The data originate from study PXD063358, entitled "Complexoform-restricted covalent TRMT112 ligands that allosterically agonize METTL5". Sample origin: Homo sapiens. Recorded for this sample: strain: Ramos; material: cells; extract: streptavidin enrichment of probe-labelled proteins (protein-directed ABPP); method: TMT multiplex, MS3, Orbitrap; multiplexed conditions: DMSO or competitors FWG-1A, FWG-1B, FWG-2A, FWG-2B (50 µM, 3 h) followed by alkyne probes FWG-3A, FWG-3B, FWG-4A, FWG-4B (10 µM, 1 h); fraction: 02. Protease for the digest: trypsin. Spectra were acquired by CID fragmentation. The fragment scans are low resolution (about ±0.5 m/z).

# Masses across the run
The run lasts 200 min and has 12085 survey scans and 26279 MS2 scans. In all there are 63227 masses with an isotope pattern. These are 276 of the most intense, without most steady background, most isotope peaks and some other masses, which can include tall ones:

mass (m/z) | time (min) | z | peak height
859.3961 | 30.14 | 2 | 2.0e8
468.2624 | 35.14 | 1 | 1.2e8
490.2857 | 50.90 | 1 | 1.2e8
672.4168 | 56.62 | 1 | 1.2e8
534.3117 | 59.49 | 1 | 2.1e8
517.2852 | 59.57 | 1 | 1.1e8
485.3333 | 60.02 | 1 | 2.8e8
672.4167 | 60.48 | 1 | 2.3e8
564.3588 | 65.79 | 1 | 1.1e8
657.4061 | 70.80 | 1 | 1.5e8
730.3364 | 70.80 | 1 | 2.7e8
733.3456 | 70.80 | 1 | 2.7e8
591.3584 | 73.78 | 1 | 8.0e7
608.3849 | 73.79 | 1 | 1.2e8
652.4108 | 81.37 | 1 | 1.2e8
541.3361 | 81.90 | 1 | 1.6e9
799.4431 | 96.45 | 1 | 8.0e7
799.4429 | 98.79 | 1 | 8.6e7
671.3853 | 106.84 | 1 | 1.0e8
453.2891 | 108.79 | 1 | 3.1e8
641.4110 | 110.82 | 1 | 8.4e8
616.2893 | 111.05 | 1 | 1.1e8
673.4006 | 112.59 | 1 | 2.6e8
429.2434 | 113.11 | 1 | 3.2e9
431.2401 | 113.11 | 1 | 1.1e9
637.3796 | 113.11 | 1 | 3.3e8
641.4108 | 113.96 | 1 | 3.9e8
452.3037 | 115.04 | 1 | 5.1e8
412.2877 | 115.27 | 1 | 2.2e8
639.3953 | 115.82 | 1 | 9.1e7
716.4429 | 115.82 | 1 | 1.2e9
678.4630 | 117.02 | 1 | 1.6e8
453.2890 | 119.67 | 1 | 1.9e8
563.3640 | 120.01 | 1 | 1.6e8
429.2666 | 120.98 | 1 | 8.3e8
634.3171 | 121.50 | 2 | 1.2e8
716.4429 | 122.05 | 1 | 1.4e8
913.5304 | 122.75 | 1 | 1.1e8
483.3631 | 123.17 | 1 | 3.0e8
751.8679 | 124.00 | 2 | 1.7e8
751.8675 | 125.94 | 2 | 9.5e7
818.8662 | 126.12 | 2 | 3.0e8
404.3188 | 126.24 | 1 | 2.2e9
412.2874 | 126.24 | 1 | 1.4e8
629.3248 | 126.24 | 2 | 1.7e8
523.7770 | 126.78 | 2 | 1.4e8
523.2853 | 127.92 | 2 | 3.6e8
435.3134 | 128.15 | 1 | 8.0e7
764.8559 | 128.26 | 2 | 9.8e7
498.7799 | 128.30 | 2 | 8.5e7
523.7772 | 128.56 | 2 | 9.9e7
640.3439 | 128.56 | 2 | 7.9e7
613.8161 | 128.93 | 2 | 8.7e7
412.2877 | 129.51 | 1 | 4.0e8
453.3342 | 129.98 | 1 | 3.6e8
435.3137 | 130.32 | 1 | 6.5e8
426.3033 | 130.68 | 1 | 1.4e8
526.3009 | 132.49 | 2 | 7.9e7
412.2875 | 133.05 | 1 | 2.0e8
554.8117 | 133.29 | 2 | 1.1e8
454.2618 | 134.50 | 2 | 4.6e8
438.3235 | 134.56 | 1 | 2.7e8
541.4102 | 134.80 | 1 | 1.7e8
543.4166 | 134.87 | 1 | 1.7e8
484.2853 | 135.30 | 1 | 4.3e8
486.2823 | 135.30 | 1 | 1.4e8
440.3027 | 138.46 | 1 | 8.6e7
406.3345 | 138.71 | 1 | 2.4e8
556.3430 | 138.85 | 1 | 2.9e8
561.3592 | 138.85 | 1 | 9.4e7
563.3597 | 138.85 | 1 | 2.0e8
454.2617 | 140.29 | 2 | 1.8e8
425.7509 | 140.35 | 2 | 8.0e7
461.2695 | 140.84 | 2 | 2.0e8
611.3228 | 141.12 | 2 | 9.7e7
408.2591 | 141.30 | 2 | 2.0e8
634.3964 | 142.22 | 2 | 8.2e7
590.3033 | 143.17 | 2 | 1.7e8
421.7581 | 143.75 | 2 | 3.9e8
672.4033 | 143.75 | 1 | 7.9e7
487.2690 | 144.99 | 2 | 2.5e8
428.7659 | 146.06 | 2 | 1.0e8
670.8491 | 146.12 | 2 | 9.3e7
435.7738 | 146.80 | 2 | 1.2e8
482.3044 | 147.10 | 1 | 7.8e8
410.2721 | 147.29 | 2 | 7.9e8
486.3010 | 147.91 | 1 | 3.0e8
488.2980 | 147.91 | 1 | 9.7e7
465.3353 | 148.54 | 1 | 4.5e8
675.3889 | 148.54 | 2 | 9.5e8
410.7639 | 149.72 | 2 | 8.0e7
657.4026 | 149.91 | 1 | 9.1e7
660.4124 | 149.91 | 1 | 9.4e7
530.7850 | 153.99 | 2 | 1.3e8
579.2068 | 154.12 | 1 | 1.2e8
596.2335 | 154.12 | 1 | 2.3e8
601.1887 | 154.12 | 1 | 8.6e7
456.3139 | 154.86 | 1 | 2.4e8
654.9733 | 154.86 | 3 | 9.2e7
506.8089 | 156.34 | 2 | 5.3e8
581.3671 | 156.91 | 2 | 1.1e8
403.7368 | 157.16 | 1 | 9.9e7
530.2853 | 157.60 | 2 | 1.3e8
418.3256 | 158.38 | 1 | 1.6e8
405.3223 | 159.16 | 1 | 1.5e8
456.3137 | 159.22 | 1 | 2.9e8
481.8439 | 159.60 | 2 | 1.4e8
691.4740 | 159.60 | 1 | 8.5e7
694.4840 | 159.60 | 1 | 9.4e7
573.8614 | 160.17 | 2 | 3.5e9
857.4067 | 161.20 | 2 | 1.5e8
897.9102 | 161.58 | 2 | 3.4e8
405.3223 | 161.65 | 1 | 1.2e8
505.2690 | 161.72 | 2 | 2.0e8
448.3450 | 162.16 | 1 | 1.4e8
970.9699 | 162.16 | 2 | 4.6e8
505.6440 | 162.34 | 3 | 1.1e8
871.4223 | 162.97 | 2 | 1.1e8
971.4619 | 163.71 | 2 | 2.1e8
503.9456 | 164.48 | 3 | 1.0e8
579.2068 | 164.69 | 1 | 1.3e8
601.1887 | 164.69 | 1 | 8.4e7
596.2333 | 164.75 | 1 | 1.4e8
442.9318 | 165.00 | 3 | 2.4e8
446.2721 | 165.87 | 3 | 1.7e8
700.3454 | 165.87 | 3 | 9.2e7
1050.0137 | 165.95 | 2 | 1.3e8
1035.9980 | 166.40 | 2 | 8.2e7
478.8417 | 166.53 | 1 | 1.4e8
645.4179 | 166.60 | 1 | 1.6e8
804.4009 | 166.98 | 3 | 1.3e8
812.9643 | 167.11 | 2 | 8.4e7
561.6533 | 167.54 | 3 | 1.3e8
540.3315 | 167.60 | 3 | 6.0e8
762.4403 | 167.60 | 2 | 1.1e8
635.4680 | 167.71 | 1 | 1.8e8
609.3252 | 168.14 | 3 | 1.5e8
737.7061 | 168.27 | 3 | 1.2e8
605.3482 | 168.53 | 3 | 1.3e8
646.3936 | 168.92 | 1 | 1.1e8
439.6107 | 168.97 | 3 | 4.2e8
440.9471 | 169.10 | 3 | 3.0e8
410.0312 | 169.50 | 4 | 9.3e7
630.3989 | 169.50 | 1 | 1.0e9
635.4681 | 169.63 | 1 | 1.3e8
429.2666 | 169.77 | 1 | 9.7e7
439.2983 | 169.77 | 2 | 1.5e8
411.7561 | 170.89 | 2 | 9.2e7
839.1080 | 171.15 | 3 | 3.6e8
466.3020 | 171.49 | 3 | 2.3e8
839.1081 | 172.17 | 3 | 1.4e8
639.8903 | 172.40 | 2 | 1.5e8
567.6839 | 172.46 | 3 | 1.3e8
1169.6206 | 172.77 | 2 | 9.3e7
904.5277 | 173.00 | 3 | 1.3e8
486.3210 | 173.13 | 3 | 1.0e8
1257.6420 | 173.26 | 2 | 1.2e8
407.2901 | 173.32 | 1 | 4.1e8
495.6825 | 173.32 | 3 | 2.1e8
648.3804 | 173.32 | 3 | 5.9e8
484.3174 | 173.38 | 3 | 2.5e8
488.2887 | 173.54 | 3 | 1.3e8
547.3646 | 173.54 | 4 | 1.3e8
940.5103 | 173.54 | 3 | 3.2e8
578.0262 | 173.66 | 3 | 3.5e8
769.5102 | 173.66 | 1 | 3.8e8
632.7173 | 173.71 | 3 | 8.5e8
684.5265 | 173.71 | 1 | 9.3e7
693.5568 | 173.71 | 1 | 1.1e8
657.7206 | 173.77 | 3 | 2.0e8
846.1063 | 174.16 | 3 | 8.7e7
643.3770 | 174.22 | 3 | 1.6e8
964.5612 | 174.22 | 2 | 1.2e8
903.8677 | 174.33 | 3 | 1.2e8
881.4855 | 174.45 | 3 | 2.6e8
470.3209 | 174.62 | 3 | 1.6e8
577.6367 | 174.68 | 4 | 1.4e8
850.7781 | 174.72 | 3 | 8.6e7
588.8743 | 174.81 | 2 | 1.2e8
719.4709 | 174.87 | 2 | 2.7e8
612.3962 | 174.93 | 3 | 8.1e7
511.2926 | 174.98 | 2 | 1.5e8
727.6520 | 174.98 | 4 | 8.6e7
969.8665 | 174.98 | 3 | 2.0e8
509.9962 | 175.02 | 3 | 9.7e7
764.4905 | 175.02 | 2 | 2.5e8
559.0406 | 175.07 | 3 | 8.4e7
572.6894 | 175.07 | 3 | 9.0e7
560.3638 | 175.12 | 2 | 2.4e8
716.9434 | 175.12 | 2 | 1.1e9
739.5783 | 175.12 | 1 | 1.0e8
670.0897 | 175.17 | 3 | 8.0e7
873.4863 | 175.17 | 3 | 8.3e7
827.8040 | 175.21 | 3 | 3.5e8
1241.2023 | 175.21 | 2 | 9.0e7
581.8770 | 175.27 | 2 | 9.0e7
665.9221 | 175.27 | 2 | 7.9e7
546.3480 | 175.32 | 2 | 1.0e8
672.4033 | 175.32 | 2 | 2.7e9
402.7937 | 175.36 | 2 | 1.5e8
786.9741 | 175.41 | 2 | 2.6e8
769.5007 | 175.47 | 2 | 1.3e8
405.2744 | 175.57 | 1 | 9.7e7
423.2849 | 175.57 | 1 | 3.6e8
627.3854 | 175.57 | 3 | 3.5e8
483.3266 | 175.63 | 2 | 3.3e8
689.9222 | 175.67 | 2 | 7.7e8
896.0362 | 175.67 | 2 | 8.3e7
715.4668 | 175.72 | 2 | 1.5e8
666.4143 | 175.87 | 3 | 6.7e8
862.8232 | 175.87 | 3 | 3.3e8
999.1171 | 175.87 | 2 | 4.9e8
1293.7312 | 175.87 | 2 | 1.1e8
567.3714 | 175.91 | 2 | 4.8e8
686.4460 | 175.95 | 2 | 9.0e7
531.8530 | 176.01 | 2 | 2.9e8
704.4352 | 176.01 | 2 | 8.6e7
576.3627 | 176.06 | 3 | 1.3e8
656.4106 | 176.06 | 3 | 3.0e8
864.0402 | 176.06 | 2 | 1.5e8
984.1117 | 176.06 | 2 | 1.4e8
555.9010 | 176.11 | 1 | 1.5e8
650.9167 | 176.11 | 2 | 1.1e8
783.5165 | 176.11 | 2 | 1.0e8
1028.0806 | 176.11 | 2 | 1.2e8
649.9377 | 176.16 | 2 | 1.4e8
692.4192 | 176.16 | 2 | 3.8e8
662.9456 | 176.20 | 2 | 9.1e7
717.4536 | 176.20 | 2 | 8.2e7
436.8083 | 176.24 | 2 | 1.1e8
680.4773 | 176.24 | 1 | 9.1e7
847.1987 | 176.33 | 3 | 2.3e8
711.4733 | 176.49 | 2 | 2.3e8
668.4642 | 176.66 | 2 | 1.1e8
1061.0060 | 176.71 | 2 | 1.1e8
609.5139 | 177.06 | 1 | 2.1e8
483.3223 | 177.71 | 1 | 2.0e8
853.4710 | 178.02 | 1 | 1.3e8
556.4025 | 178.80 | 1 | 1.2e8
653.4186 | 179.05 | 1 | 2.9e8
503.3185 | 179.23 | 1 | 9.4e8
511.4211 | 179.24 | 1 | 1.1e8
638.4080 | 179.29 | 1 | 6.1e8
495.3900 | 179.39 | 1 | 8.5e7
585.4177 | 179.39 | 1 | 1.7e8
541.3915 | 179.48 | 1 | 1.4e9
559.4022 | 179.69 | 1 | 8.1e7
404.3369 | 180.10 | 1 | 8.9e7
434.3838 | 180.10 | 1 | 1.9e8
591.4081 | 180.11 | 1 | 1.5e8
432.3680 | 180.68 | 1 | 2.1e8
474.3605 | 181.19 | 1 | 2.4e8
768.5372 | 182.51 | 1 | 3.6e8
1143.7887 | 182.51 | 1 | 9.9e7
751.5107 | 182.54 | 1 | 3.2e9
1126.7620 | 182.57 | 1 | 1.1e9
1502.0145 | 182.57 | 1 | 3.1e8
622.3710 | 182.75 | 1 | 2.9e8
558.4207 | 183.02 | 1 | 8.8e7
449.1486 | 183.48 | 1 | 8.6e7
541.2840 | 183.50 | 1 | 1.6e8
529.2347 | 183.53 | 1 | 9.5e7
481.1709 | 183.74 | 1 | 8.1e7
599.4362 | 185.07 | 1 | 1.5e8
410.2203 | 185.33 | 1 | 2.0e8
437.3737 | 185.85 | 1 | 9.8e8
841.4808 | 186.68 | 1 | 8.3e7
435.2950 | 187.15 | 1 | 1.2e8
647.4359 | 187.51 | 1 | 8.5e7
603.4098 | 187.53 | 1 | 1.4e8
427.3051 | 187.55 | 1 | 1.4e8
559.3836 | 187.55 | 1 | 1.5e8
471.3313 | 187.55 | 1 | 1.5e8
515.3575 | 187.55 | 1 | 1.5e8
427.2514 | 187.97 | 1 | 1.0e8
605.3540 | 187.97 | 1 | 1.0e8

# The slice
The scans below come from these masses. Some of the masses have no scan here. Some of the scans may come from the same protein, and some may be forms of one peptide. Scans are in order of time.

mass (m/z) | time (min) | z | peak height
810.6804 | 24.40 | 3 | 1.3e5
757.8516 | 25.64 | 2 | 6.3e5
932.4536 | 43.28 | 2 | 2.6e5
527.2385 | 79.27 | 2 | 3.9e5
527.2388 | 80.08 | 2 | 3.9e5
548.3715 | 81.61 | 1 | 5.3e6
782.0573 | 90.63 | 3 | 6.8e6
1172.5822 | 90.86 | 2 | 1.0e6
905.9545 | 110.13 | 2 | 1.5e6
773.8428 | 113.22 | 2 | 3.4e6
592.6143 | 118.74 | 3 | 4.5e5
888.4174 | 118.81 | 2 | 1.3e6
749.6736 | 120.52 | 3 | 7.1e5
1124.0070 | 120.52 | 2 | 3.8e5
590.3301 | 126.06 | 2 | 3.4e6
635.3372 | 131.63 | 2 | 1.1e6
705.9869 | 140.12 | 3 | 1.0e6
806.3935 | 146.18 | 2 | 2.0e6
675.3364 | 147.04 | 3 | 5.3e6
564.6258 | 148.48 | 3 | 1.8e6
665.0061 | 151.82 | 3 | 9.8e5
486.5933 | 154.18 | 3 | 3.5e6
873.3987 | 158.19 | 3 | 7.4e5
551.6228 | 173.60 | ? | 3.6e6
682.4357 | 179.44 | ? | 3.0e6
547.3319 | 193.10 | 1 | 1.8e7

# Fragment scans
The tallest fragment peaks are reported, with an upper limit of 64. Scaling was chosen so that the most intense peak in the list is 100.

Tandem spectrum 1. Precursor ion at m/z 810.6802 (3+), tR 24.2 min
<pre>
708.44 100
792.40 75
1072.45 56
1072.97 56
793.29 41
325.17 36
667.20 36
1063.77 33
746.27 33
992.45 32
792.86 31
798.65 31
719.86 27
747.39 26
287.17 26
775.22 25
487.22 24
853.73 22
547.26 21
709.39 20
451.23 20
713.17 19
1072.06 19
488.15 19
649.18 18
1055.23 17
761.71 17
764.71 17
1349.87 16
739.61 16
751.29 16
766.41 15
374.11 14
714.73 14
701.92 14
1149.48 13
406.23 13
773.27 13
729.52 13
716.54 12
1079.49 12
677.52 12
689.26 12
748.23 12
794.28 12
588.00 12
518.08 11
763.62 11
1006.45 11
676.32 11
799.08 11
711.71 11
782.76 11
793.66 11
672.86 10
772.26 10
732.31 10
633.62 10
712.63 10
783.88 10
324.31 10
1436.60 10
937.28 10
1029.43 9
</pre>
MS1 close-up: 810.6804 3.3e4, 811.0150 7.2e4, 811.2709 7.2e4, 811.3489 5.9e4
Peak labels: 287.17 [y3], 374.11 [y4], 406.23 [b1], 676.32 [b11++], 708.44 [b4], 709.39 [b4 iso1], 719.86 [b12++], 739.61 [b13-H2O++], 992.45 [y10], 1006.45 [b8], 1029.43 [b18++], 1063.77 [b19-H2O++], 1072.45 [b19++], 1079.49 [y11], 1149.48 [b21++]
Interpretation: (+304.21)-TSSQPGSGDTESGSC(+57.02)EANSPGN
ID confidence: 0.90
Protein: Isoform 2 of Diacylglycerol kinase eta (DGKH, Q86XP1-2)

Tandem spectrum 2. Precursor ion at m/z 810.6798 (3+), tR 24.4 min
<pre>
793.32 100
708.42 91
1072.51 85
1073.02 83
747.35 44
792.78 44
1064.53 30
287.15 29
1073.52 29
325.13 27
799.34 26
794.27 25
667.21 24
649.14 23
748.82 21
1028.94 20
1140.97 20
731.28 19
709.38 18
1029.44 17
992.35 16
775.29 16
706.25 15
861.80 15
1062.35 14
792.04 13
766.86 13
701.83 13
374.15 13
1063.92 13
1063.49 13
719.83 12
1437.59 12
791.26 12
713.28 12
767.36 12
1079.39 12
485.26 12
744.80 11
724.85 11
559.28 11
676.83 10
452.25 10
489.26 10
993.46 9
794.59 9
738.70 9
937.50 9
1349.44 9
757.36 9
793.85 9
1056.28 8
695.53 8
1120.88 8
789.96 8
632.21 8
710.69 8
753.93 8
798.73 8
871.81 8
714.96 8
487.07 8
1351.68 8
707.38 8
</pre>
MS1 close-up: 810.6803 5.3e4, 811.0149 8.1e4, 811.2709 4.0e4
The same precursor as scan 1 and at about the same time. The peaks in common include scan 1's b4, b12++, b18++, b19++, y3, y4, y10 and y11.
Peak labels: 287.15 [y3], 374.15 [y4], 559.28 [y6], 708.42 [b4], 709.38 [b4 iso1], 719.83 [b12++], 748.82 [b13++], 792.04 [b14++], 871.81 [b15++], 992.35 [y10], 993.46 [y10 iso1], 1028.94 [b18++], 1072.51 [b19++], 1079.39 [y11], 1120.88 [b20++], 1351.68 [b11]
Interpretation: (+304.21)-TSSQPGSGDTESGSC(+57.02)EANSPGN
ID confidence: 0.90
Protein: Isoform 2 of Diacylglycerol kinase eta (DGKH, Q86XP1-2)

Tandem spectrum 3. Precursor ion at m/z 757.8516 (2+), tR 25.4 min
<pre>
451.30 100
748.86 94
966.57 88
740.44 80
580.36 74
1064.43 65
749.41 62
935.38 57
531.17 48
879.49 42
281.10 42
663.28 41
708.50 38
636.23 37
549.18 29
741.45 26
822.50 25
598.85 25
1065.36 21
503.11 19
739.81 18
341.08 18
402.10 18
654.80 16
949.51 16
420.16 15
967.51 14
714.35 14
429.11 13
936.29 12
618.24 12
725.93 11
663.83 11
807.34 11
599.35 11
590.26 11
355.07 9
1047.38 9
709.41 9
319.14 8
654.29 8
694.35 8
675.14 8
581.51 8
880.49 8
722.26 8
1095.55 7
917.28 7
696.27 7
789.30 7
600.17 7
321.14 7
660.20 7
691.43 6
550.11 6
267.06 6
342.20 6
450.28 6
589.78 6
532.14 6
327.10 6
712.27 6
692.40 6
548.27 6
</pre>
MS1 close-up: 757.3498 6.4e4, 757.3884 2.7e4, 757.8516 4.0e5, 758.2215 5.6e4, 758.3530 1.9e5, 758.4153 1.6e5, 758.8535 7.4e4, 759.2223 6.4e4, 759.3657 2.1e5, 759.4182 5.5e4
Peak labels: 319.14 [b2], 402.10 [b3-H2O], 420.16 [b3], 451.30 [y1], 531.17 [b4-H2O], 548.27 [y7++], 549.18 [b4], 550.11 [b4 iso1], 580.36 [y2], 581.51 [y2 iso1], 589.78 [y8-H2O++], 598.85 [y8++], 618.24 [b5-H2O], 636.23 [b5], 663.28 [y9++], 691.43 [y3-NH3], 708.50 [y3], 709.41 [y3 iso1], 748.86 [parent-H2O++], 789.30 [b7-H2O], 807.34 [b7], 822.50 [y4], 879.49 [y5], 880.49 [y5 iso1], 917.28 [b8-H2O], 935.38 [b8], 936.29 [b8 iso1], 949.51 [y6-NH3], 966.57 [y6], 967.51 [y6 iso1], 1047.38 [b9-NH3], 1064.43 [b9], 1065.36 [b9 iso1], 1095.55 [y7]
Interpretation: (+42.01)-M(+15.99)ETESGNQEK(+304.21)
ID confidence: 0.99
Protein: La-related protein 7 (LARP7, Q4G0J3)

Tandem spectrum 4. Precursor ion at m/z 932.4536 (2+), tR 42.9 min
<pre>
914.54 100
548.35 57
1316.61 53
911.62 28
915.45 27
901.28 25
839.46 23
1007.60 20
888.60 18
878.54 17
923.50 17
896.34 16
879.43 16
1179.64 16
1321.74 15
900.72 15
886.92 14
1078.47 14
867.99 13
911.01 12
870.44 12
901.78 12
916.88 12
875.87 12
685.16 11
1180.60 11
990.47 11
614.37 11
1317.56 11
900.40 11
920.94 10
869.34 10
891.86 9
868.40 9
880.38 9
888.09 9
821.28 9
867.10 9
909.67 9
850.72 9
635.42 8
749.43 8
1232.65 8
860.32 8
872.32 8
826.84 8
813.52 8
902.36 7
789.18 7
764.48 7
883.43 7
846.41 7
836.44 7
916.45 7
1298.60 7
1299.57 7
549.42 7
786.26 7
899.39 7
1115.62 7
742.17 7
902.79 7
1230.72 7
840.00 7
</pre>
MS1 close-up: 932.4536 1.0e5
Peak labels: 548.35 [y2], 549.42 [y2 iso1], 614.37 [b7], 635.42 [y3], 749.43 [y4], 786.26 [b9], 839.46 [y14++ or b10-H2O], 867.99 [y15++], 878.54 [y5], 923.50 [parent-H2O++], 1007.60 [y6], 1078.47 [y7], 1115.62 [b12], 1179.64 [y8], 1180.60 [y8 iso1], 1232.65 [y9-H2O], 1298.60 [b14-H2O], 1316.61 [b14], 1317.56 [b14 iso1], 1321.74 [y10]
Interpretation: (+42.01)-SGNGNAAATAEENSPK(+304.21)
ID confidence: 0.99
Protein: Porphobilinogen deaminase (HMBS, P08397)

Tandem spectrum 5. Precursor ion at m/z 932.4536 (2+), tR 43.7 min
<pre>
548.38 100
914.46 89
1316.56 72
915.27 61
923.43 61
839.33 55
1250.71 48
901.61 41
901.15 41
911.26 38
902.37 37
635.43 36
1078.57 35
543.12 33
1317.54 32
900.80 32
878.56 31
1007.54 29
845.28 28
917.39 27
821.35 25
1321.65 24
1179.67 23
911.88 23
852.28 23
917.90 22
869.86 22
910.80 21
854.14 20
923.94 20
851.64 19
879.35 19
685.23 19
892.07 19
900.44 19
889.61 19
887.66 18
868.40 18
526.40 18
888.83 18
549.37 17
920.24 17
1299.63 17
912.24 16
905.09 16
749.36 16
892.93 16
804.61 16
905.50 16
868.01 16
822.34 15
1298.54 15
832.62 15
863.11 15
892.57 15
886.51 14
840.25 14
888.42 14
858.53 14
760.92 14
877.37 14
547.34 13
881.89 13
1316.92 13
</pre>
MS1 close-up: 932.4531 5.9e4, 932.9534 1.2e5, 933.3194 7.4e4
The same precursor as scan 4. Recurring here: that scan's y3, y4, y5, y6, y7, y8, y10 and y15++.
Peak labels: 543.12 [b6], 548.38 [y2], 549.37 [y2 iso1], 635.43 [y3], 685.23 [b8], 749.36 [y4], 839.33 [b10-H2O or y14++], 868.01 [y15++], 878.56 [y5], 923.43 [parent-H2O++], 1007.54 [y6], 1078.57 [y7], 1179.67 [y8], 1250.71 [y9], 1298.54 [b14-H2O], 1316.56 [b14], 1321.65 [y10]
Interpretation: (+42.01)-SGNGNAAATAEENSPK(+304.21)
ID confidence: 0.99
Protein: Porphobilinogen deaminase (HMBS, P08397)

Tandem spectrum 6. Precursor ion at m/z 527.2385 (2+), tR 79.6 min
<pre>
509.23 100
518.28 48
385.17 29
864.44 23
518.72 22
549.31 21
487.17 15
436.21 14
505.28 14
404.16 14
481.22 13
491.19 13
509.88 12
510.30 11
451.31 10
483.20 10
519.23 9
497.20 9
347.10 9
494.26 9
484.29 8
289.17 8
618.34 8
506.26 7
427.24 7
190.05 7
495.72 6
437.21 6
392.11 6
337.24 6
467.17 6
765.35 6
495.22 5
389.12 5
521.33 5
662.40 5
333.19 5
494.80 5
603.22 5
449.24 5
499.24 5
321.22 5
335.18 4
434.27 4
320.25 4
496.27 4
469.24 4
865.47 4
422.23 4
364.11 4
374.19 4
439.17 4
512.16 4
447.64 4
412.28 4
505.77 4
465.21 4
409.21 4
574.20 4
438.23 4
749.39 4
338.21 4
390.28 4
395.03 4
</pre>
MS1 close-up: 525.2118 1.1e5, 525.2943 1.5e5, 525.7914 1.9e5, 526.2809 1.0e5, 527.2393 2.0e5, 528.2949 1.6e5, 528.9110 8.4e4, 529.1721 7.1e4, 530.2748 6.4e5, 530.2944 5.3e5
Peak labels: 190.05 [b1], 289.17 [y2], 364.11 [a3], 374.19 [b3-H2O], 392.11 [b3], 436.21 [y3], 487.17 [b4-H2O], 505.28 [b4], 518.28 [parent-H2O++], 549.31 [y4], 618.34 [b5], 662.40 [y5], 749.39 [y6], 765.35 [b6], 864.44 [y7], 865.47 [y7 iso1]
Interpretation: (+42.01)-M(+15.99)DSLLM(+15.99)NR
ID confidence: 0.99
Protein: Single-stranded DNA cytosine deaminase (AICDA, Q9GZX7)

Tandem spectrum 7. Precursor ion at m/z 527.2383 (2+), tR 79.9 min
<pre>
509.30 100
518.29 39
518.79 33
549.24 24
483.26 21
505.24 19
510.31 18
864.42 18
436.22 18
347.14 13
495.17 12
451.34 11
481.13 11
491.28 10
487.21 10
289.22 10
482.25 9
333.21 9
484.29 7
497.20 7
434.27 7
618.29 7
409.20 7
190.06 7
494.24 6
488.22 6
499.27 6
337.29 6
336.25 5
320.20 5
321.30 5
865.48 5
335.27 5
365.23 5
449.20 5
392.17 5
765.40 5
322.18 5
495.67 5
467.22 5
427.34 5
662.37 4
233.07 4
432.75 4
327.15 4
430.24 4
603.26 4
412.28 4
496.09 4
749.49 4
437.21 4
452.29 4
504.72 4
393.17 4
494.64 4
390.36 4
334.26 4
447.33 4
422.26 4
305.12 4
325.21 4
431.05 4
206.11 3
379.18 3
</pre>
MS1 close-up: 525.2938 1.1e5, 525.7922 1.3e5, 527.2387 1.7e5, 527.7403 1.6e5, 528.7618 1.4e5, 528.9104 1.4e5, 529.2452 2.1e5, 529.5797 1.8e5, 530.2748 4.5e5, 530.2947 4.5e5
The same precursor as scan 6 and at about the same time. The peaks in common include scan 6's b5, b6, y2, y3, y4, y5, y6 and y7.
Peak labels: 190.06 [b1], 289.22 [y2], 305.12 [b2], 392.17 [b3], 436.22 [y3], 437.21 [y3 iso1], 487.21 [b4-H2O], 505.24 [b4], 518.29 [parent-H2O++], 549.24 [y4], 618.29 [b5], 662.37 [y5], 749.49 [y6], 765.40 [b6], 864.42 [y7], 865.48 [y7 iso1]
Interpretation: (+42.01)-M(+15.99)DSLLM(+15.99)NR
ID confidence: 0.99
Protein: Single-stranded DNA cytosine deaminase (AICDA, Q9GZX7)

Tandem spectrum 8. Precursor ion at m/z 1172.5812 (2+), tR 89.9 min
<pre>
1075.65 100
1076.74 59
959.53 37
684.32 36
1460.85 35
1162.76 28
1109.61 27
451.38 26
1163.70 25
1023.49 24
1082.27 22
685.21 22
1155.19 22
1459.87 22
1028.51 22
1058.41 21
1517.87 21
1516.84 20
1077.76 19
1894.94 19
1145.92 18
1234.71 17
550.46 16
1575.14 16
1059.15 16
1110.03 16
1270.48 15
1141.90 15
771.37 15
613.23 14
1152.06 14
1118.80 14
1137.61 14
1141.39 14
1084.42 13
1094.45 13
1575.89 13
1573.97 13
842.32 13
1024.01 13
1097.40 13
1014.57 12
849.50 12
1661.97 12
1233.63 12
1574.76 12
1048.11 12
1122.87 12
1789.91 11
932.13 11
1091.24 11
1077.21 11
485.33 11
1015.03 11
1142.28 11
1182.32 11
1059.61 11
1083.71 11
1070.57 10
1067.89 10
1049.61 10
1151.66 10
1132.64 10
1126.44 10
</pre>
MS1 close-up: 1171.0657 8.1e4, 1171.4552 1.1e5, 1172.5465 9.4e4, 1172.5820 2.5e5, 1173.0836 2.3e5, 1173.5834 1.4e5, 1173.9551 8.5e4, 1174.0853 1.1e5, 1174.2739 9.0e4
Peak labels: 451.38 [y1], 485.33 [b6], 550.46 [y2], 613.23 [b8], 684.32 [b9], 771.37 [b10], 849.50 [y5], 1075.65 [y7], 1076.74 [y7 iso1], 1162.76 [y8], 1233.63 [y9], 1459.87 [y11], 1516.84 [y12], 1517.87 [y12 iso1], 1573.97 [y13]
Interpretation: (+42.01)-GEAGAGAGASGGPEASPEAEVVK(+304.21)
ID confidence: 0.99
Protein: Protein HGH1 homolog (HGH1, Q9BTY7)

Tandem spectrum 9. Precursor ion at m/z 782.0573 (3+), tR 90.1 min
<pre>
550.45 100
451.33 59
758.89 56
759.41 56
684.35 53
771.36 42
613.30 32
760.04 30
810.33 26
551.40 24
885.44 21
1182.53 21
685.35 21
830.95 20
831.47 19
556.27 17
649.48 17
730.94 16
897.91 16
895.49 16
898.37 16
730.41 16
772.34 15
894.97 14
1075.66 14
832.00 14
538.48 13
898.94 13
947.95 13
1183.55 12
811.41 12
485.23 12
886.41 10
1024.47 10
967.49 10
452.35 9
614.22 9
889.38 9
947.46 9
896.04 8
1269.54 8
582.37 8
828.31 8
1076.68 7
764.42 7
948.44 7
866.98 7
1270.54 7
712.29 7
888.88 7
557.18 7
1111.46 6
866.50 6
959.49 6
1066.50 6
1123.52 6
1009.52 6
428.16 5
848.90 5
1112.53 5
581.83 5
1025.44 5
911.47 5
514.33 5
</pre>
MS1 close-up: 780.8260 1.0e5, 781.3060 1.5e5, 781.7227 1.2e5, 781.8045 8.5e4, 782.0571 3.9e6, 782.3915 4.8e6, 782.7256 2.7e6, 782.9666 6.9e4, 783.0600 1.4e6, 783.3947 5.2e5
The same neutral mass as scan 8, in a different charge state and at about the same time. Shared peaks include that scan's b6, b8, b9, b10, y1, y2 and y7.
Peak labels: 428.16 [b5], 451.33 [y1], 452.35 [y1 iso1], 485.23 [b6], 538.48 [y7++], 550.45 [y2], 551.40 [y2 iso1], 556.27 [b7], 557.18 [b7 iso1], 581.83 [y8++], 613.30 [b8], 614.22 [b8 iso1], 649.48 [y3], 684.35 [b9], 685.35 [b9 iso1], 730.41 [y11++], 758.89 [y12++], 771.36 [b10], 772.34 [b10 iso1], 810.33 [b11-H2O], 811.41 [b11-H2O iso1], 828.31 [b11], 830.95 [y14++], 866.50 [y15++], 885.44 [b12], 886.41 [b12 iso1], 888.88 [b21-H2O++], 894.97 [y16++], 897.91 [b21++], 947.46 [b22++], 959.49 [y18++], 1075.66 [y7], 1076.68 [y7 iso1], 1111.46 [b14], 1112.53 [b14 iso1], 1182.53 [b15], 1183.55 [b15 iso1], 1269.54 [b16], 1270.54 [b16 iso1]
Interpretation: (+42.01)-GEAGAGAGASGGPEASPEAEVVK(+304.21)
ID confidence: 0.99
Protein: Protein HGH1 homolog (HGH1, Q9BTY7)

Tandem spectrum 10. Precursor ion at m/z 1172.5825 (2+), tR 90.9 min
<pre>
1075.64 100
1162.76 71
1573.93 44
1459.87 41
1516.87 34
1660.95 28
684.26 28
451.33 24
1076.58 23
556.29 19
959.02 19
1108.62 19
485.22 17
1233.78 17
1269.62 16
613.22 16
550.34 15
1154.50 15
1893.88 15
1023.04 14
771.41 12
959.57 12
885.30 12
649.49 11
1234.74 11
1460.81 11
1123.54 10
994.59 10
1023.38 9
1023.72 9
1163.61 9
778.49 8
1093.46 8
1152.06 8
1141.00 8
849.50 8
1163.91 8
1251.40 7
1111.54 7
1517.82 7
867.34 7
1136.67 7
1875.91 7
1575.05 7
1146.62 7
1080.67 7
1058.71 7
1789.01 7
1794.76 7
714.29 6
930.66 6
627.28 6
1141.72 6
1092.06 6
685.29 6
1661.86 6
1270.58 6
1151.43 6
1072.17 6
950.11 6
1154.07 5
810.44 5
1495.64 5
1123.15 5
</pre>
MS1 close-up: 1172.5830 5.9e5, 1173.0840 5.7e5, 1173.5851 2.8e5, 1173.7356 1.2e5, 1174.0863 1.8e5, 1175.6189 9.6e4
The same neutral mass as scan 9, in a different charge state. The peaks in common include that scan's b12, b14, b16, y1, y2, y3, y7 and y18++.
Peak labels: 451.33 [y1], 485.22 [b6], 550.34 [y2], 556.29 [b7], 613.22 [b8], 649.49 [y3], 684.26 [b9], 685.29 [b9 iso1], 771.41 [b10], 778.49 [y4], 810.44 [b11-H2O], 849.50 [y5], 867.34 [b12-H2O], 885.30 [b12], 930.66 [y17++], 950.11 [y18-H2O++], 959.02 [y18++], 994.59 [y19++], 1023.04 [y20++], 1075.64 [y7], 1076.58 [y7 iso1], 1093.46 [b14-H2O], 1111.54 [b14], 1123.15 [y22++], 1154.50 [a15], 1162.76 [y8], 1233.78 [y9], 1234.74 [y9 iso1], 1269.62 [b16], 1270.58 [b16 iso1], 1459.87 [y11], 1460.81 [y11 iso1], 1495.64 [b18], 1516.87 [y12], 1517.82 [y12 iso1], 1573.93 [y13], 1575.05 [y13 iso1], 1660.95 [y14], 1661.86 [y14 iso1], 1789.01 [y16], 1794.76 [b21], 1875.91 [b22-H2O], 1893.88 [b22]
Interpretation: (+42.01)-GEAGAGAGASGGPEASPEAEVVK(+304.21)
ID confidence: 0.99
Protein: Protein HGH1 homolog (HGH1, Q9BTY7)

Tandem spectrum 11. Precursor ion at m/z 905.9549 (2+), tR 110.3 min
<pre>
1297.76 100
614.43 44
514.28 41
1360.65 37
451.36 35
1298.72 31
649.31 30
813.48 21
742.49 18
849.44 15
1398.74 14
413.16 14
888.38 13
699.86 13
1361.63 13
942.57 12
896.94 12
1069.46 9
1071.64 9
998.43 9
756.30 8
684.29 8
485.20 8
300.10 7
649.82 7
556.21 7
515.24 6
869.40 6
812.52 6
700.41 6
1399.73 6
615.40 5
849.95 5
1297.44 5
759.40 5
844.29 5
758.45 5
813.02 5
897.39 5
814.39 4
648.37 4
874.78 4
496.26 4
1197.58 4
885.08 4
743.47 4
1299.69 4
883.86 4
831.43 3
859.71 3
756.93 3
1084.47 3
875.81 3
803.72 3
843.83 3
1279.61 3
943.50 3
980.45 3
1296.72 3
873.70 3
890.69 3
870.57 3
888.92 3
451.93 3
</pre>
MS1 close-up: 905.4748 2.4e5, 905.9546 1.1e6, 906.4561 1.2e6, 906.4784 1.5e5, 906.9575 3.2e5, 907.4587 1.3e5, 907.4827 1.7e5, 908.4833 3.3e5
Peak labels: 300.10 [b3], 413.16 [b4], 451.36 [y1], 496.26 [b5-H2O], 514.28 [b5], 515.24 [b5 iso1], 614.43 [y2], 615.40 [y2 iso1], 649.31 [y8++], 699.86 [y9++], 742.49 [y3], 743.47 [y3 iso1], 756.30 [y10++], 813.48 [y4], 814.39 [y4 iso1], 849.44 [y12++], 869.40 [b8], 870.57 [b8 iso1], 896.94 [parent-H2O++], 942.57 [y5], 943.50 [y5 iso1], 980.45 [b9-H2O], 998.43 [b9], 1069.46 [b10], 1071.64 [y6], 1197.58 [b11], 1279.61 [y8-H2O], 1297.76 [y8], 1298.72 [y8 iso1], 1360.65 [b12], 1361.63 [b12 iso1], 1398.74 [y9], 1399.73 [y9 iso1]
Interpretation: (+42.01)-AGELTPEEEAQYK(+304.21)
ID confidence: 0.99
Protein: Calmodulin-like protein 5 (CALML5, Q9NZT1), a common contaminant

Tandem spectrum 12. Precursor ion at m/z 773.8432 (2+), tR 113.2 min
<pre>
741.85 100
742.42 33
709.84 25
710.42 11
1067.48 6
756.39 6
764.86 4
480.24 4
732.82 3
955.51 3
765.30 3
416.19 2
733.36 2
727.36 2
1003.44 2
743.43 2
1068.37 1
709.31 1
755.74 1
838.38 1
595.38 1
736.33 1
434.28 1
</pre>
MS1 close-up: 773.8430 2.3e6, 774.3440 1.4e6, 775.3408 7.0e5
Peak labels: 434.28 [b1], 480.24 [y4], 764.86 [parent-H2O++], 1067.48 [b6], 1068.37 [b6 iso1]
Interpretation: (+304.21)-EM(+15.99)QENDASM(+15.99)R
ID confidence: 0.90
Protein: Cytochrome b-c1 complex subunit 1, mitochondrial (UQCRC1, P31930)

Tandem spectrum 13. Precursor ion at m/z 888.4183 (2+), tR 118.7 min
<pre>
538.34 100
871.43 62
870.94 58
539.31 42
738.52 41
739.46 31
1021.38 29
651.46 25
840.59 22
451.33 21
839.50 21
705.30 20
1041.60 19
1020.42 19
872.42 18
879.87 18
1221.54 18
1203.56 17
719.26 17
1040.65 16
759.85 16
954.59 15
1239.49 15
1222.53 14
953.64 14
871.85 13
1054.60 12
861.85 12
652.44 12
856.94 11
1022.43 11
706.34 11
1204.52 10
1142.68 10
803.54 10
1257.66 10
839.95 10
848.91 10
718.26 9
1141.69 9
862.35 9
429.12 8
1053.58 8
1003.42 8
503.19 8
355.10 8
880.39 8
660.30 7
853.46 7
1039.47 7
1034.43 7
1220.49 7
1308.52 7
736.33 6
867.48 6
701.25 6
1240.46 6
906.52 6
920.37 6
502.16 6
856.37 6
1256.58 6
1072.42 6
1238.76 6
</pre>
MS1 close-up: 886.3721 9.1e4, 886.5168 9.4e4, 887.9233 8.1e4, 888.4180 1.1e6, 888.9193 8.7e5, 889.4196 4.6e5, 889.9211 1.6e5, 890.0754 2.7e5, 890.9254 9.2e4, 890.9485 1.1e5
Peak labels: 355.10 [b3-H2O], 451.33 [y1], 502.16 [b4-H2O], 503.19 [b4-NH3], 538.34 [y2], 539.31 [y2 iso1], 651.46 [y3], 652.44 [y3 iso1], 718.26 [b6-H2O], 719.26 [b6-NH3], 736.33 [b6], 738.52 [y4], 839.50 [y5], 920.37 [b8-NH3], 953.64 [y6], 1020.42 [b9-H2O], 1021.38 [b9-NH3], 1022.43 [b9-NH3 iso1], 1040.65 [y7], 1141.69 [y8], 1220.49 [b11-H2O], 1221.54 [b11-NH3], 1222.53 [b11-NH3 iso1], 1238.76 [y9-H2O], 1256.58 [y9], 1308.52 [b12-NH3]
Interpretation: EENM(+15.99)DTSNTSISK(+304.21)
ID confidence: 0.99
Protein: La-related protein 7 (LARP7, Q4G0J3)

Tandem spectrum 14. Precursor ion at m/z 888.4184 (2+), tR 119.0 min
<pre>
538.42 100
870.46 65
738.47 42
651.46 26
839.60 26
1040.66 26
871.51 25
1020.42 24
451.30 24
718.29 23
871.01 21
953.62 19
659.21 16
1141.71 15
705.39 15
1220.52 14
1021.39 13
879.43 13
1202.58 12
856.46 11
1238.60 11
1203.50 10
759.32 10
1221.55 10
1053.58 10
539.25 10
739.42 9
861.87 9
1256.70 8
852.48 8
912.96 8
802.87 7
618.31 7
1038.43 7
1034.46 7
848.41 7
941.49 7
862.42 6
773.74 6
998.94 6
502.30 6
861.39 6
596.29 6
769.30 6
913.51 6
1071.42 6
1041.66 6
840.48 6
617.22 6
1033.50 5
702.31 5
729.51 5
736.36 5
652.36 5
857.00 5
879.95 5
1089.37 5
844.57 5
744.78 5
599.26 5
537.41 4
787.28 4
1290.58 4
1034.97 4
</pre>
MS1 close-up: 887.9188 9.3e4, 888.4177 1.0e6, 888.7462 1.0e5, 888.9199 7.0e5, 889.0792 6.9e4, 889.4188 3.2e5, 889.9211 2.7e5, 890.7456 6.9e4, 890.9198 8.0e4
The same precursor as scan 13 and at about the same time. Recurring here: that scan's y2, y3, y4, y5, y6, y7, y8 and y9.
Peak labels: 451.30 [y1], 502.30 [b4-H2O], 538.42 [y2], 539.25 [y2 iso1], 617.22 [b5-H2O], 618.31 [b5-NH3], 651.46 [y3], 652.36 [y3 iso1], 718.29 [b6-H2O], 736.36 [b6], 738.47 [y4], 739.42 [y4 iso1], 839.60 [y5], 840.48 [y5 iso1], 879.43 [parent-H2O++], 953.62 [y6], 1020.42 [b9-H2O], 1038.43 [b9], 1040.66 [y7], 1041.66 [y7 iso1], 1141.71 [y8], 1220.52 [b11-H2O], 1238.60 [b11], 1256.70 [y9]
Interpretation: EENM(+15.99)DTSNTSISK(+304.21)
ID confidence: 0.99
Protein: La-related protein 7 (LARP7, Q4G0J3)

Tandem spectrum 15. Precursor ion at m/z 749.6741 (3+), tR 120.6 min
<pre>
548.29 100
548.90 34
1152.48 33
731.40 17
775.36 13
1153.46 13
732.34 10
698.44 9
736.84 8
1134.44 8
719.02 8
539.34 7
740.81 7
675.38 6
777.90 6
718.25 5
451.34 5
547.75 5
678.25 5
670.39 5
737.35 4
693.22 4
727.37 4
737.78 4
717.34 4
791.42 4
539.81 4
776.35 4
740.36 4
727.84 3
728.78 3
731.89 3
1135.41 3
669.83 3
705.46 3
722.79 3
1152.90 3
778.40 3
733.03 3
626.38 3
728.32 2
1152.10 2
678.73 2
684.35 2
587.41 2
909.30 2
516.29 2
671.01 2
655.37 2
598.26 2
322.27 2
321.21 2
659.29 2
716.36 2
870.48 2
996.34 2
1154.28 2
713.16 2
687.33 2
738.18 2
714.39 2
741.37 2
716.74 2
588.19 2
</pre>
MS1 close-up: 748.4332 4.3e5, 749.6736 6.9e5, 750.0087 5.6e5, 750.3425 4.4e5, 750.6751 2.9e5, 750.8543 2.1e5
Peak labels: 451.34 [y1], 548.29 [y7++], 626.38 [y9++], 655.37 [y3], 669.83 [y10++], 693.22 [b6], 727.37 [y11++], 777.90 [y12++], 909.30 [b8], 996.34 [b9], 1134.44 [b11-H2O], 1135.41 [b11-H2O iso1], 1152.48 [b11]
Interpretation: SESEMETDSGVPQNTGM(+15.99)K(+304.21)
ID confidence: 0.99
Protein: La-related protein 7 (LARP7, Q4G0J3)

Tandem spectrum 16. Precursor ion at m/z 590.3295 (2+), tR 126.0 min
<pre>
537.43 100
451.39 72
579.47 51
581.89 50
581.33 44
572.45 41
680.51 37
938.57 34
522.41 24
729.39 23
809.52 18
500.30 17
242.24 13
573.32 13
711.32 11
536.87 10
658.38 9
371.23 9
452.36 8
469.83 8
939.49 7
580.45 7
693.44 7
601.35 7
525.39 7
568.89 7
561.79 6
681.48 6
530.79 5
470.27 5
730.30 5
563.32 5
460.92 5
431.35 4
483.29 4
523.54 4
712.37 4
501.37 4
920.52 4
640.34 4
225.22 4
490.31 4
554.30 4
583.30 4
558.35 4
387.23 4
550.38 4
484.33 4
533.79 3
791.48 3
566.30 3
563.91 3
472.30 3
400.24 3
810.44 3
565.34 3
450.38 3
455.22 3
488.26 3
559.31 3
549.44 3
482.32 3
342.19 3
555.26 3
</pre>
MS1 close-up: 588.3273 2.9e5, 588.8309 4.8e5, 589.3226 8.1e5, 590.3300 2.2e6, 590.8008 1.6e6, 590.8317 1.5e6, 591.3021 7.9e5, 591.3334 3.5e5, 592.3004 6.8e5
Peak labels: 225.22 [b2-NH3], 242.24 [b2], 371.23 [b3], 451.39 [y1], 452.36 [y1 iso1], 469.83 [y6++], 472.30 [a4], 482.32 [b4-H2O], 483.29 [b4-NH3], 500.30 [b4], 501.37 [b4 iso1], 522.41 [y2], 523.54 [y2 iso1], 579.47 [y3], 580.45 [y3 iso1], 581.33 [parent-H2O++], 583.30 [b5-H2O], 601.35 [b5], 640.34 [b6-H2O], 658.38 [b6], 680.51 [y4], 681.48 [y4 iso1], 711.32 [b7-H2O], 729.39 [b7], 730.30 [b7 iso1], 791.48 [y5-H2O], 809.52 [y5], 810.44 [y5 iso1], 920.52 [y6-H2O], 938.57 [y6], 939.49 [y6 iso1]
Interpretation: LQEETGAK(+304.21)
ID confidence: 0.99
Protein: KH domain-containing, RNA-binding, signal transduction-associated protein 1 (KHDRBS1, Q07666) (or a close relative)

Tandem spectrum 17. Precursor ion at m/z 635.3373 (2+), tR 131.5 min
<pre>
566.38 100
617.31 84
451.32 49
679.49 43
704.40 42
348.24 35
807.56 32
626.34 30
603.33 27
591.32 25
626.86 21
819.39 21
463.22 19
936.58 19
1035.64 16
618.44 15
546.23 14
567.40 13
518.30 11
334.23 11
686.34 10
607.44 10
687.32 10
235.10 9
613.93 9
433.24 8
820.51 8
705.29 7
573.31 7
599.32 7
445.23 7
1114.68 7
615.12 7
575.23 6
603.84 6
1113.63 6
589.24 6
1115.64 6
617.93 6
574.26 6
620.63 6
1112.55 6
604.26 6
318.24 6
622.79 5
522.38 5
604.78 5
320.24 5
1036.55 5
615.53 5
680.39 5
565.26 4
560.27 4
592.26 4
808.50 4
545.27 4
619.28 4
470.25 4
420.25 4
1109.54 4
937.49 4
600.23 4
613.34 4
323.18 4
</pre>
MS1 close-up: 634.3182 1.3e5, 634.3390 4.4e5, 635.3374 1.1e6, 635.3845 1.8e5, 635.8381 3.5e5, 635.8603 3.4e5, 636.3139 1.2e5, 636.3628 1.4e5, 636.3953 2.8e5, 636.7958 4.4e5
Peak labels: 235.10 [b2], 334.23 [b3], 445.23 [b4-H2O], 451.32 [y1], 463.22 [b4], 518.30 [y6++], 566.38 [y2], 567.40 [y2 iso1], 573.31 [b5-H2O], 591.32 [b5], 592.26 [b5 iso1], 626.34 [parent-H2O++], 679.49 [y3], 680.39 [y3 iso1], 686.34 [b6-H2O], 704.40 [b6], 705.29 [b6 iso1], 807.56 [y4], 808.50 [y4 iso1], 819.39 [b7], 820.51 [b7 iso1], 936.58 [y5], 937.49 [y5 iso1], 1035.64 [y6], 1036.55 [y6 iso1]
Interpretation: SM(+15.99)VEQLDK(+304.21)
ID confidence: 0.99
Protein: BRCA2 and CDKN1A-interacting protein (BCCIP, Q9P287)

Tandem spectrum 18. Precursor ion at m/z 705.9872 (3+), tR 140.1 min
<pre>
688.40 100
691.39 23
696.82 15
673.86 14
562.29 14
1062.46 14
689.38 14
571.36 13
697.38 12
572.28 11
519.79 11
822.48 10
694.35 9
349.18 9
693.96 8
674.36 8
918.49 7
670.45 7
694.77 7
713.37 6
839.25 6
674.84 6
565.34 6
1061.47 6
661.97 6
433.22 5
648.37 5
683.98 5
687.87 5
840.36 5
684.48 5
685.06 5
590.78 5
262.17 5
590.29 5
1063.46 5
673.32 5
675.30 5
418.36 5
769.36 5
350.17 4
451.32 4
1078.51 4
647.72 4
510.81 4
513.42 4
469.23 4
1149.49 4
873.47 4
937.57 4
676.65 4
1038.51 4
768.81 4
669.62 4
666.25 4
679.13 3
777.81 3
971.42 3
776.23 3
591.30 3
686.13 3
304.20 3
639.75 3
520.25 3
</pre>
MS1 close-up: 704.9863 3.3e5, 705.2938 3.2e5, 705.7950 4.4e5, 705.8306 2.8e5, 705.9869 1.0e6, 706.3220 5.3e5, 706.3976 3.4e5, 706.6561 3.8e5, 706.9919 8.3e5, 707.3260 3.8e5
Peak labels: 304.20 [y2], 418.36 [b1], 433.22 [y3], 519.79 [b6++], 562.29 [y4], 565.34 [b2], 590.29 [y9++], 673.32 [y5-H2O], 691.39 [y5], 694.35 [b3], 713.37 [b9++], 822.48 [b4], 918.49 [y7], 937.57 [b5], 971.42 [b13++], 1038.51 [b6], 1061.47 [y8-NH3], 1078.51 [y8]
Interpretation: (+304.21)-LM(+15.99)EQDTC(+57.02)NLEEEER
ID confidence: 0.99
Protein: Structural maintenance of chromosomes protein 5 (SMC5, Q8IY18)

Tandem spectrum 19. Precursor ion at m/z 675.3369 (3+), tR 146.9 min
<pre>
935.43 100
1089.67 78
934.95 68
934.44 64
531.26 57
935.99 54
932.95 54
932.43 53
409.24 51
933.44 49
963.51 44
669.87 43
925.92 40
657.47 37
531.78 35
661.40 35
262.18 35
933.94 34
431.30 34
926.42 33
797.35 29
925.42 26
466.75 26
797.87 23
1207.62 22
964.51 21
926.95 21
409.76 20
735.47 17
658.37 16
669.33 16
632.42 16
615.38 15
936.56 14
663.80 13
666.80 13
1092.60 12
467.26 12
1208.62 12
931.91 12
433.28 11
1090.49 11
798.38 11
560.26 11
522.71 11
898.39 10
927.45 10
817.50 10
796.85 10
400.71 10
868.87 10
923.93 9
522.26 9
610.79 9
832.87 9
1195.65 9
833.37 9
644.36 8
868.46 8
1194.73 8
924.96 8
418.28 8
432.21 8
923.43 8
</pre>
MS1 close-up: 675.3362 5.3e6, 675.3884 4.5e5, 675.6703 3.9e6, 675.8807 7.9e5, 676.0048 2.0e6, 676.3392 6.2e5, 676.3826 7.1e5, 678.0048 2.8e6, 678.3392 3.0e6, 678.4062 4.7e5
Peak labels: 409.24 [y7++], 431.30 [y4], 432.21 [y4 iso1], 433.28 [b1], 466.75 [y8++], 531.26 [y9++], 560.26 [y5], 644.36 [y6-NH3], 661.40 [y6], 735.47 [b4], 797.35 [b11++], 817.50 [y7], 832.87 [b12++], 868.46 [b13++], 925.92 [b14++], 932.43 [y8], 963.51 [b6], 964.51 [b6 iso1], 1092.60 [b7], 1207.62 [b8], 1208.62 [b8 iso1]
Interpretation: (+304.21)-QSSQLDEDRTEAANR
ID confidence: 0.99
Protein: Serine-protein kinase ATM (ATM, Q13315)

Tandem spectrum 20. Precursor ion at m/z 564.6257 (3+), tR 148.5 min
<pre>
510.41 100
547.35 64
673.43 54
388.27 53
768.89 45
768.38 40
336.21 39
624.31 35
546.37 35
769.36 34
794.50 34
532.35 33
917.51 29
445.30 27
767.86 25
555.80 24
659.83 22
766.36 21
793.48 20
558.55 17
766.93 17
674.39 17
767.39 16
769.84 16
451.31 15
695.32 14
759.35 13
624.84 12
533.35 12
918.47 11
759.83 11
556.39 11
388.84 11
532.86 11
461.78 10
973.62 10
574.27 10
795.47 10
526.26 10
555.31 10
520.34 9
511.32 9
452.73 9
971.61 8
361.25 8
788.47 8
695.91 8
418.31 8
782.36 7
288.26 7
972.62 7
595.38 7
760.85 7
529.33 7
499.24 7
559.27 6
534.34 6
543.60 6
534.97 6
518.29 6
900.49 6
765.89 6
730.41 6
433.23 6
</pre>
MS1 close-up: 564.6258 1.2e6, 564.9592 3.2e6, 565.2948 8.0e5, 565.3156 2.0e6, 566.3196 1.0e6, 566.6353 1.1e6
Peak labels: 388.27 [b4++], 433.23 [b1], 445.30 [y4], 452.73 [b5++], 510.41 [b6++], 556.39 [y5-H2O], 574.27 [y5], 624.31 [b8++], 659.83 [b9++], 673.43 [y6], 674.39 [y6 iso1], 695.32 [b10++], 759.35 [b11++], 788.47 [y7], 900.49 [y8-NH3], 917.51 [y8], 918.47 [y8 iso1]
Interpretation: (+304.21)-QRADEDVEAAQR
ID confidence: 0.99
Protein: Differentially expressed in FDCP 6 homolog (DEF6, Q9H4E7)

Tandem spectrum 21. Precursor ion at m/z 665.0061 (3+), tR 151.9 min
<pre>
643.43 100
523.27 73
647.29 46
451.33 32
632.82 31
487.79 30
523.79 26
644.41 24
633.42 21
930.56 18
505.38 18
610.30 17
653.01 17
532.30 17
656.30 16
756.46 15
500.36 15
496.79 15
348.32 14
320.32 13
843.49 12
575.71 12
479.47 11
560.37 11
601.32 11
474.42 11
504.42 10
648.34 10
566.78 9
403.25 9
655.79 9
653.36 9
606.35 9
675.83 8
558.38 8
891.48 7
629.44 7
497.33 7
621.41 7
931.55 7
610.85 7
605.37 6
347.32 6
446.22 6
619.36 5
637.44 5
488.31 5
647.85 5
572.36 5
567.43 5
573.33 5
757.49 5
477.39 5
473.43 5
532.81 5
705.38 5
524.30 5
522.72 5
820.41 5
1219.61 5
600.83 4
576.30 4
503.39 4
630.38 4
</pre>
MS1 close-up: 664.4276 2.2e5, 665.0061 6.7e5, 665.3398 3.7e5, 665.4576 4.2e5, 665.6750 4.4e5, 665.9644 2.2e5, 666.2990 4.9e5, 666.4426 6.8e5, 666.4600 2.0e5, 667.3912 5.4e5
Peak labels: 477.39 [b2], 523.27 [b8-H2O++], 532.30 [b8++], 566.78 [b9-H2O++], 575.71 [b9++], 606.35 [b3], 610.30 [b10-H2O++], 619.36 [b10++], 643.43 [y5], 644.41 [y5 iso1], 675.83 [b11++], 705.38 [b4], 756.46 [y6], 757.49 [y6 iso1], 820.41 [b5], 843.49 [y7], 891.48 [b6], 930.56 [y8], 931.55 [y8 iso1], 1219.61 [b10-H2O]
Interpretation: (+304.21)-DGEVDATASSIPELER
ID confidence: 0.99
Protein: Bromodomain adjacent to zinc finger domain protein 2A (BAZ2A, Q9UIF9)

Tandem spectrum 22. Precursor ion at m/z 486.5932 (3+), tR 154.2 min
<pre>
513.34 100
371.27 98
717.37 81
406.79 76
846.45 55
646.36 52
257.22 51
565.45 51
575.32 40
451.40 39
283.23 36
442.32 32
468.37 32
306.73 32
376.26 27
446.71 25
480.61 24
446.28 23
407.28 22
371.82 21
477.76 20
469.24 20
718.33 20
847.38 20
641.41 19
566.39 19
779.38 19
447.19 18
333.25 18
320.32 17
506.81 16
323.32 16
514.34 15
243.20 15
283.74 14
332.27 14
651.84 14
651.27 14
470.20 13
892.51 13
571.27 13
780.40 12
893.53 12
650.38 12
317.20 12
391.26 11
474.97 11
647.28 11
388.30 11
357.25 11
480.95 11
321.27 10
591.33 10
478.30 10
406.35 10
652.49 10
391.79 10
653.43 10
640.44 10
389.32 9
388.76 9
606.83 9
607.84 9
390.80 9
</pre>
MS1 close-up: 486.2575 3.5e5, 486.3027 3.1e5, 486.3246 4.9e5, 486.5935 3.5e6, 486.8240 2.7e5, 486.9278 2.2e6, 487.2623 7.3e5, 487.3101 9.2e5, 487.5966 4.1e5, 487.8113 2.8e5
Peak labels: 257.22 [b2++], 306.73 [b3++], 317.20 [y3], 371.27 [b4++], 376.26 [b1], 406.79 [b5++], 442.32 [b6++], 446.28 [y4], 480.95 [parent-H2O+++], 506.81 [b7++], 513.34 [b2], 514.34 [b2 iso1], 571.27 [b8++], 575.32 [y5], 606.83 [b9++], 646.36 [y6], 647.28 [y6 iso1], 717.37 [y7], 718.33 [y7 iso1], 846.45 [y8], 847.38 [y8 iso1]
Interpretation: (+304.21)-AHVEAAEEAAR
ID confidence: 0.99
Protein: E3 ubiquitin-protein ligase TRIM56 (TRIM56, Q9BRZ2)

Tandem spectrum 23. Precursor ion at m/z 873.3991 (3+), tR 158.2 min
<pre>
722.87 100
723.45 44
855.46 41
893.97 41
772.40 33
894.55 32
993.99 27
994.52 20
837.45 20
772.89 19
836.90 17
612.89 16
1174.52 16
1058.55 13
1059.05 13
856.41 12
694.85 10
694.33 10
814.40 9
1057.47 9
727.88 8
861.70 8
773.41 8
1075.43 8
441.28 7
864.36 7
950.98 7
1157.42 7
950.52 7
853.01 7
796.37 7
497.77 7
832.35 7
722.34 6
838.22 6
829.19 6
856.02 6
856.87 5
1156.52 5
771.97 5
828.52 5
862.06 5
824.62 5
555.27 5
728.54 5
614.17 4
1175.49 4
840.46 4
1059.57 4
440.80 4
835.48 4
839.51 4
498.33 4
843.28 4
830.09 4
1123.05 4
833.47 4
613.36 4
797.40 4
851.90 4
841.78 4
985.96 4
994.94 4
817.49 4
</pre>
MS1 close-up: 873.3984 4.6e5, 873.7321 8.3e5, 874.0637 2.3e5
Peak labels: 612.89 [y8++], 614.17 [b5-H2O], 694.85 [y9++], 722.87 [y10++], 772.40 [y11++], 814.40 [b7-H2O], 832.35 [b7], 833.47 [b7 iso1], 836.90 [y12++], 893.97 [y13++], 950.52 [y14++], 993.99 [y15++], 994.52 [y6], 1057.47 [b9-H2O], 1058.55 [y16++], 1075.43 [b9], 1123.05 [y17++], 1174.52 [b10], 1175.49 [b10 iso1]
Interpretation: EDEEESLNEVGYDDIGGC(+57.02)RK(+304.21)
ID confidence: 0.99
Protein: Transitional endoplasmic reticulum ATPase (VCP, P55072)

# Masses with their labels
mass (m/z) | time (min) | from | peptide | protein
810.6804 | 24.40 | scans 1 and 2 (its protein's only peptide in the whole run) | (+304.21)-TSSQPGSGDTESGSC(+57.02)EANSPGN | DGKH (rests on one peptide)
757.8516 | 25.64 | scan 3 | (+42.01)-M(+15.99)ETESGNQEK(+304.21) | LARP7
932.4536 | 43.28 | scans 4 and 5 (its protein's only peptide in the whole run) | (+42.01)-SGNGNAAATAEENSPK(+304.21) | HMBS (rests on one peptide)
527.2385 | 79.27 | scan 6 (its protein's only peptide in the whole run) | (+42.01)-M(+15.99)DSLLM(+15.99)NR | AICDA (rests on one peptide)
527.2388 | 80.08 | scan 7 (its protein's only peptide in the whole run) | (+42.01)-M(+15.99)DSLLM(+15.99)NR | AICDA (rests on one peptide)
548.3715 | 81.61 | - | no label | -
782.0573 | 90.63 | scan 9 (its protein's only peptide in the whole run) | (+42.01)-GEAGAGAGASGGPEASPEAEVVK(+304.21) | HGH1 (rests on one peptide)
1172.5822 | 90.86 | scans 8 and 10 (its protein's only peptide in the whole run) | (+42.01)-GEAGAGAGASGGPEASPEAEVVK(+304.21) | HGH1 (rests on one peptide)
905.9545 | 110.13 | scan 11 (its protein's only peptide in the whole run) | (+42.01)-AGELTPEEEAQYK(+304.21) | CALML5, a contaminant (rests on one peptide)
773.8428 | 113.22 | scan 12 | (+304.21)-EM(+15.99)QENDASM(+15.99)R | UQCRC1
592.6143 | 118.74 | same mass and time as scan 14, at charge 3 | EENM(+15.99)DTSNTSISK(+304.21) | LARP7
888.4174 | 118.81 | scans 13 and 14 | EENM(+15.99)DTSNTSISK(+304.21) | LARP7
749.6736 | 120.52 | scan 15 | SESEMETDSGVPQNTGM(+15.99)K(+304.21) | LARP7
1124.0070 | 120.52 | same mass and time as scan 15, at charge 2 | SESEMETDSGVPQNTGM(+15.99)K(+304.21) | LARP7
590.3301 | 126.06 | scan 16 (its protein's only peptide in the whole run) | LQEETGAK(+304.21) | KHDRBS1 (or a close relative) (rests on one peptide)
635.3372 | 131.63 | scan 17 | SM(+15.99)VEQLDK(+304.21) | BCCIP
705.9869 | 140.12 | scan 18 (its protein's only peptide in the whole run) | (+304.21)-LM(+15.99)EQDTC(+57.02)NLEEEER | SMC5 (rests on one peptide)
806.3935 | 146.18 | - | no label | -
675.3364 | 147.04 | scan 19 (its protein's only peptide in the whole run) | (+304.21)-QSSQLDEDRTEAANR | ATM (rests on one peptide)
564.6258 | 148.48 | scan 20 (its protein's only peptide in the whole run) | (+304.21)-QRADEDVEAAQR | DEF6 (rests on one peptide)
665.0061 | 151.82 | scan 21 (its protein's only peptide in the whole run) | (+304.21)-DGEVDATASSIPELER | BAZ2A (rests on one peptide)
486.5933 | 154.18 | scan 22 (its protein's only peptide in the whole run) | (+304.21)-AHVEAAEEAAR | TRIM56 (rests on one peptide)
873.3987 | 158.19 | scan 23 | EDEEESLNEVGYDDIGGC(+57.02)RK(+304.21) | VCP
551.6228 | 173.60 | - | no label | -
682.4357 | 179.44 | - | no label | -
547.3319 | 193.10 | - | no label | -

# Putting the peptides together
- Scans 3, 13, 14 and 15: 3 peptides of La-related protein 7 (LARP7, Q4G0J3). These scans cover residues 1-10, 238-250 and 411-428 of its 582 residues.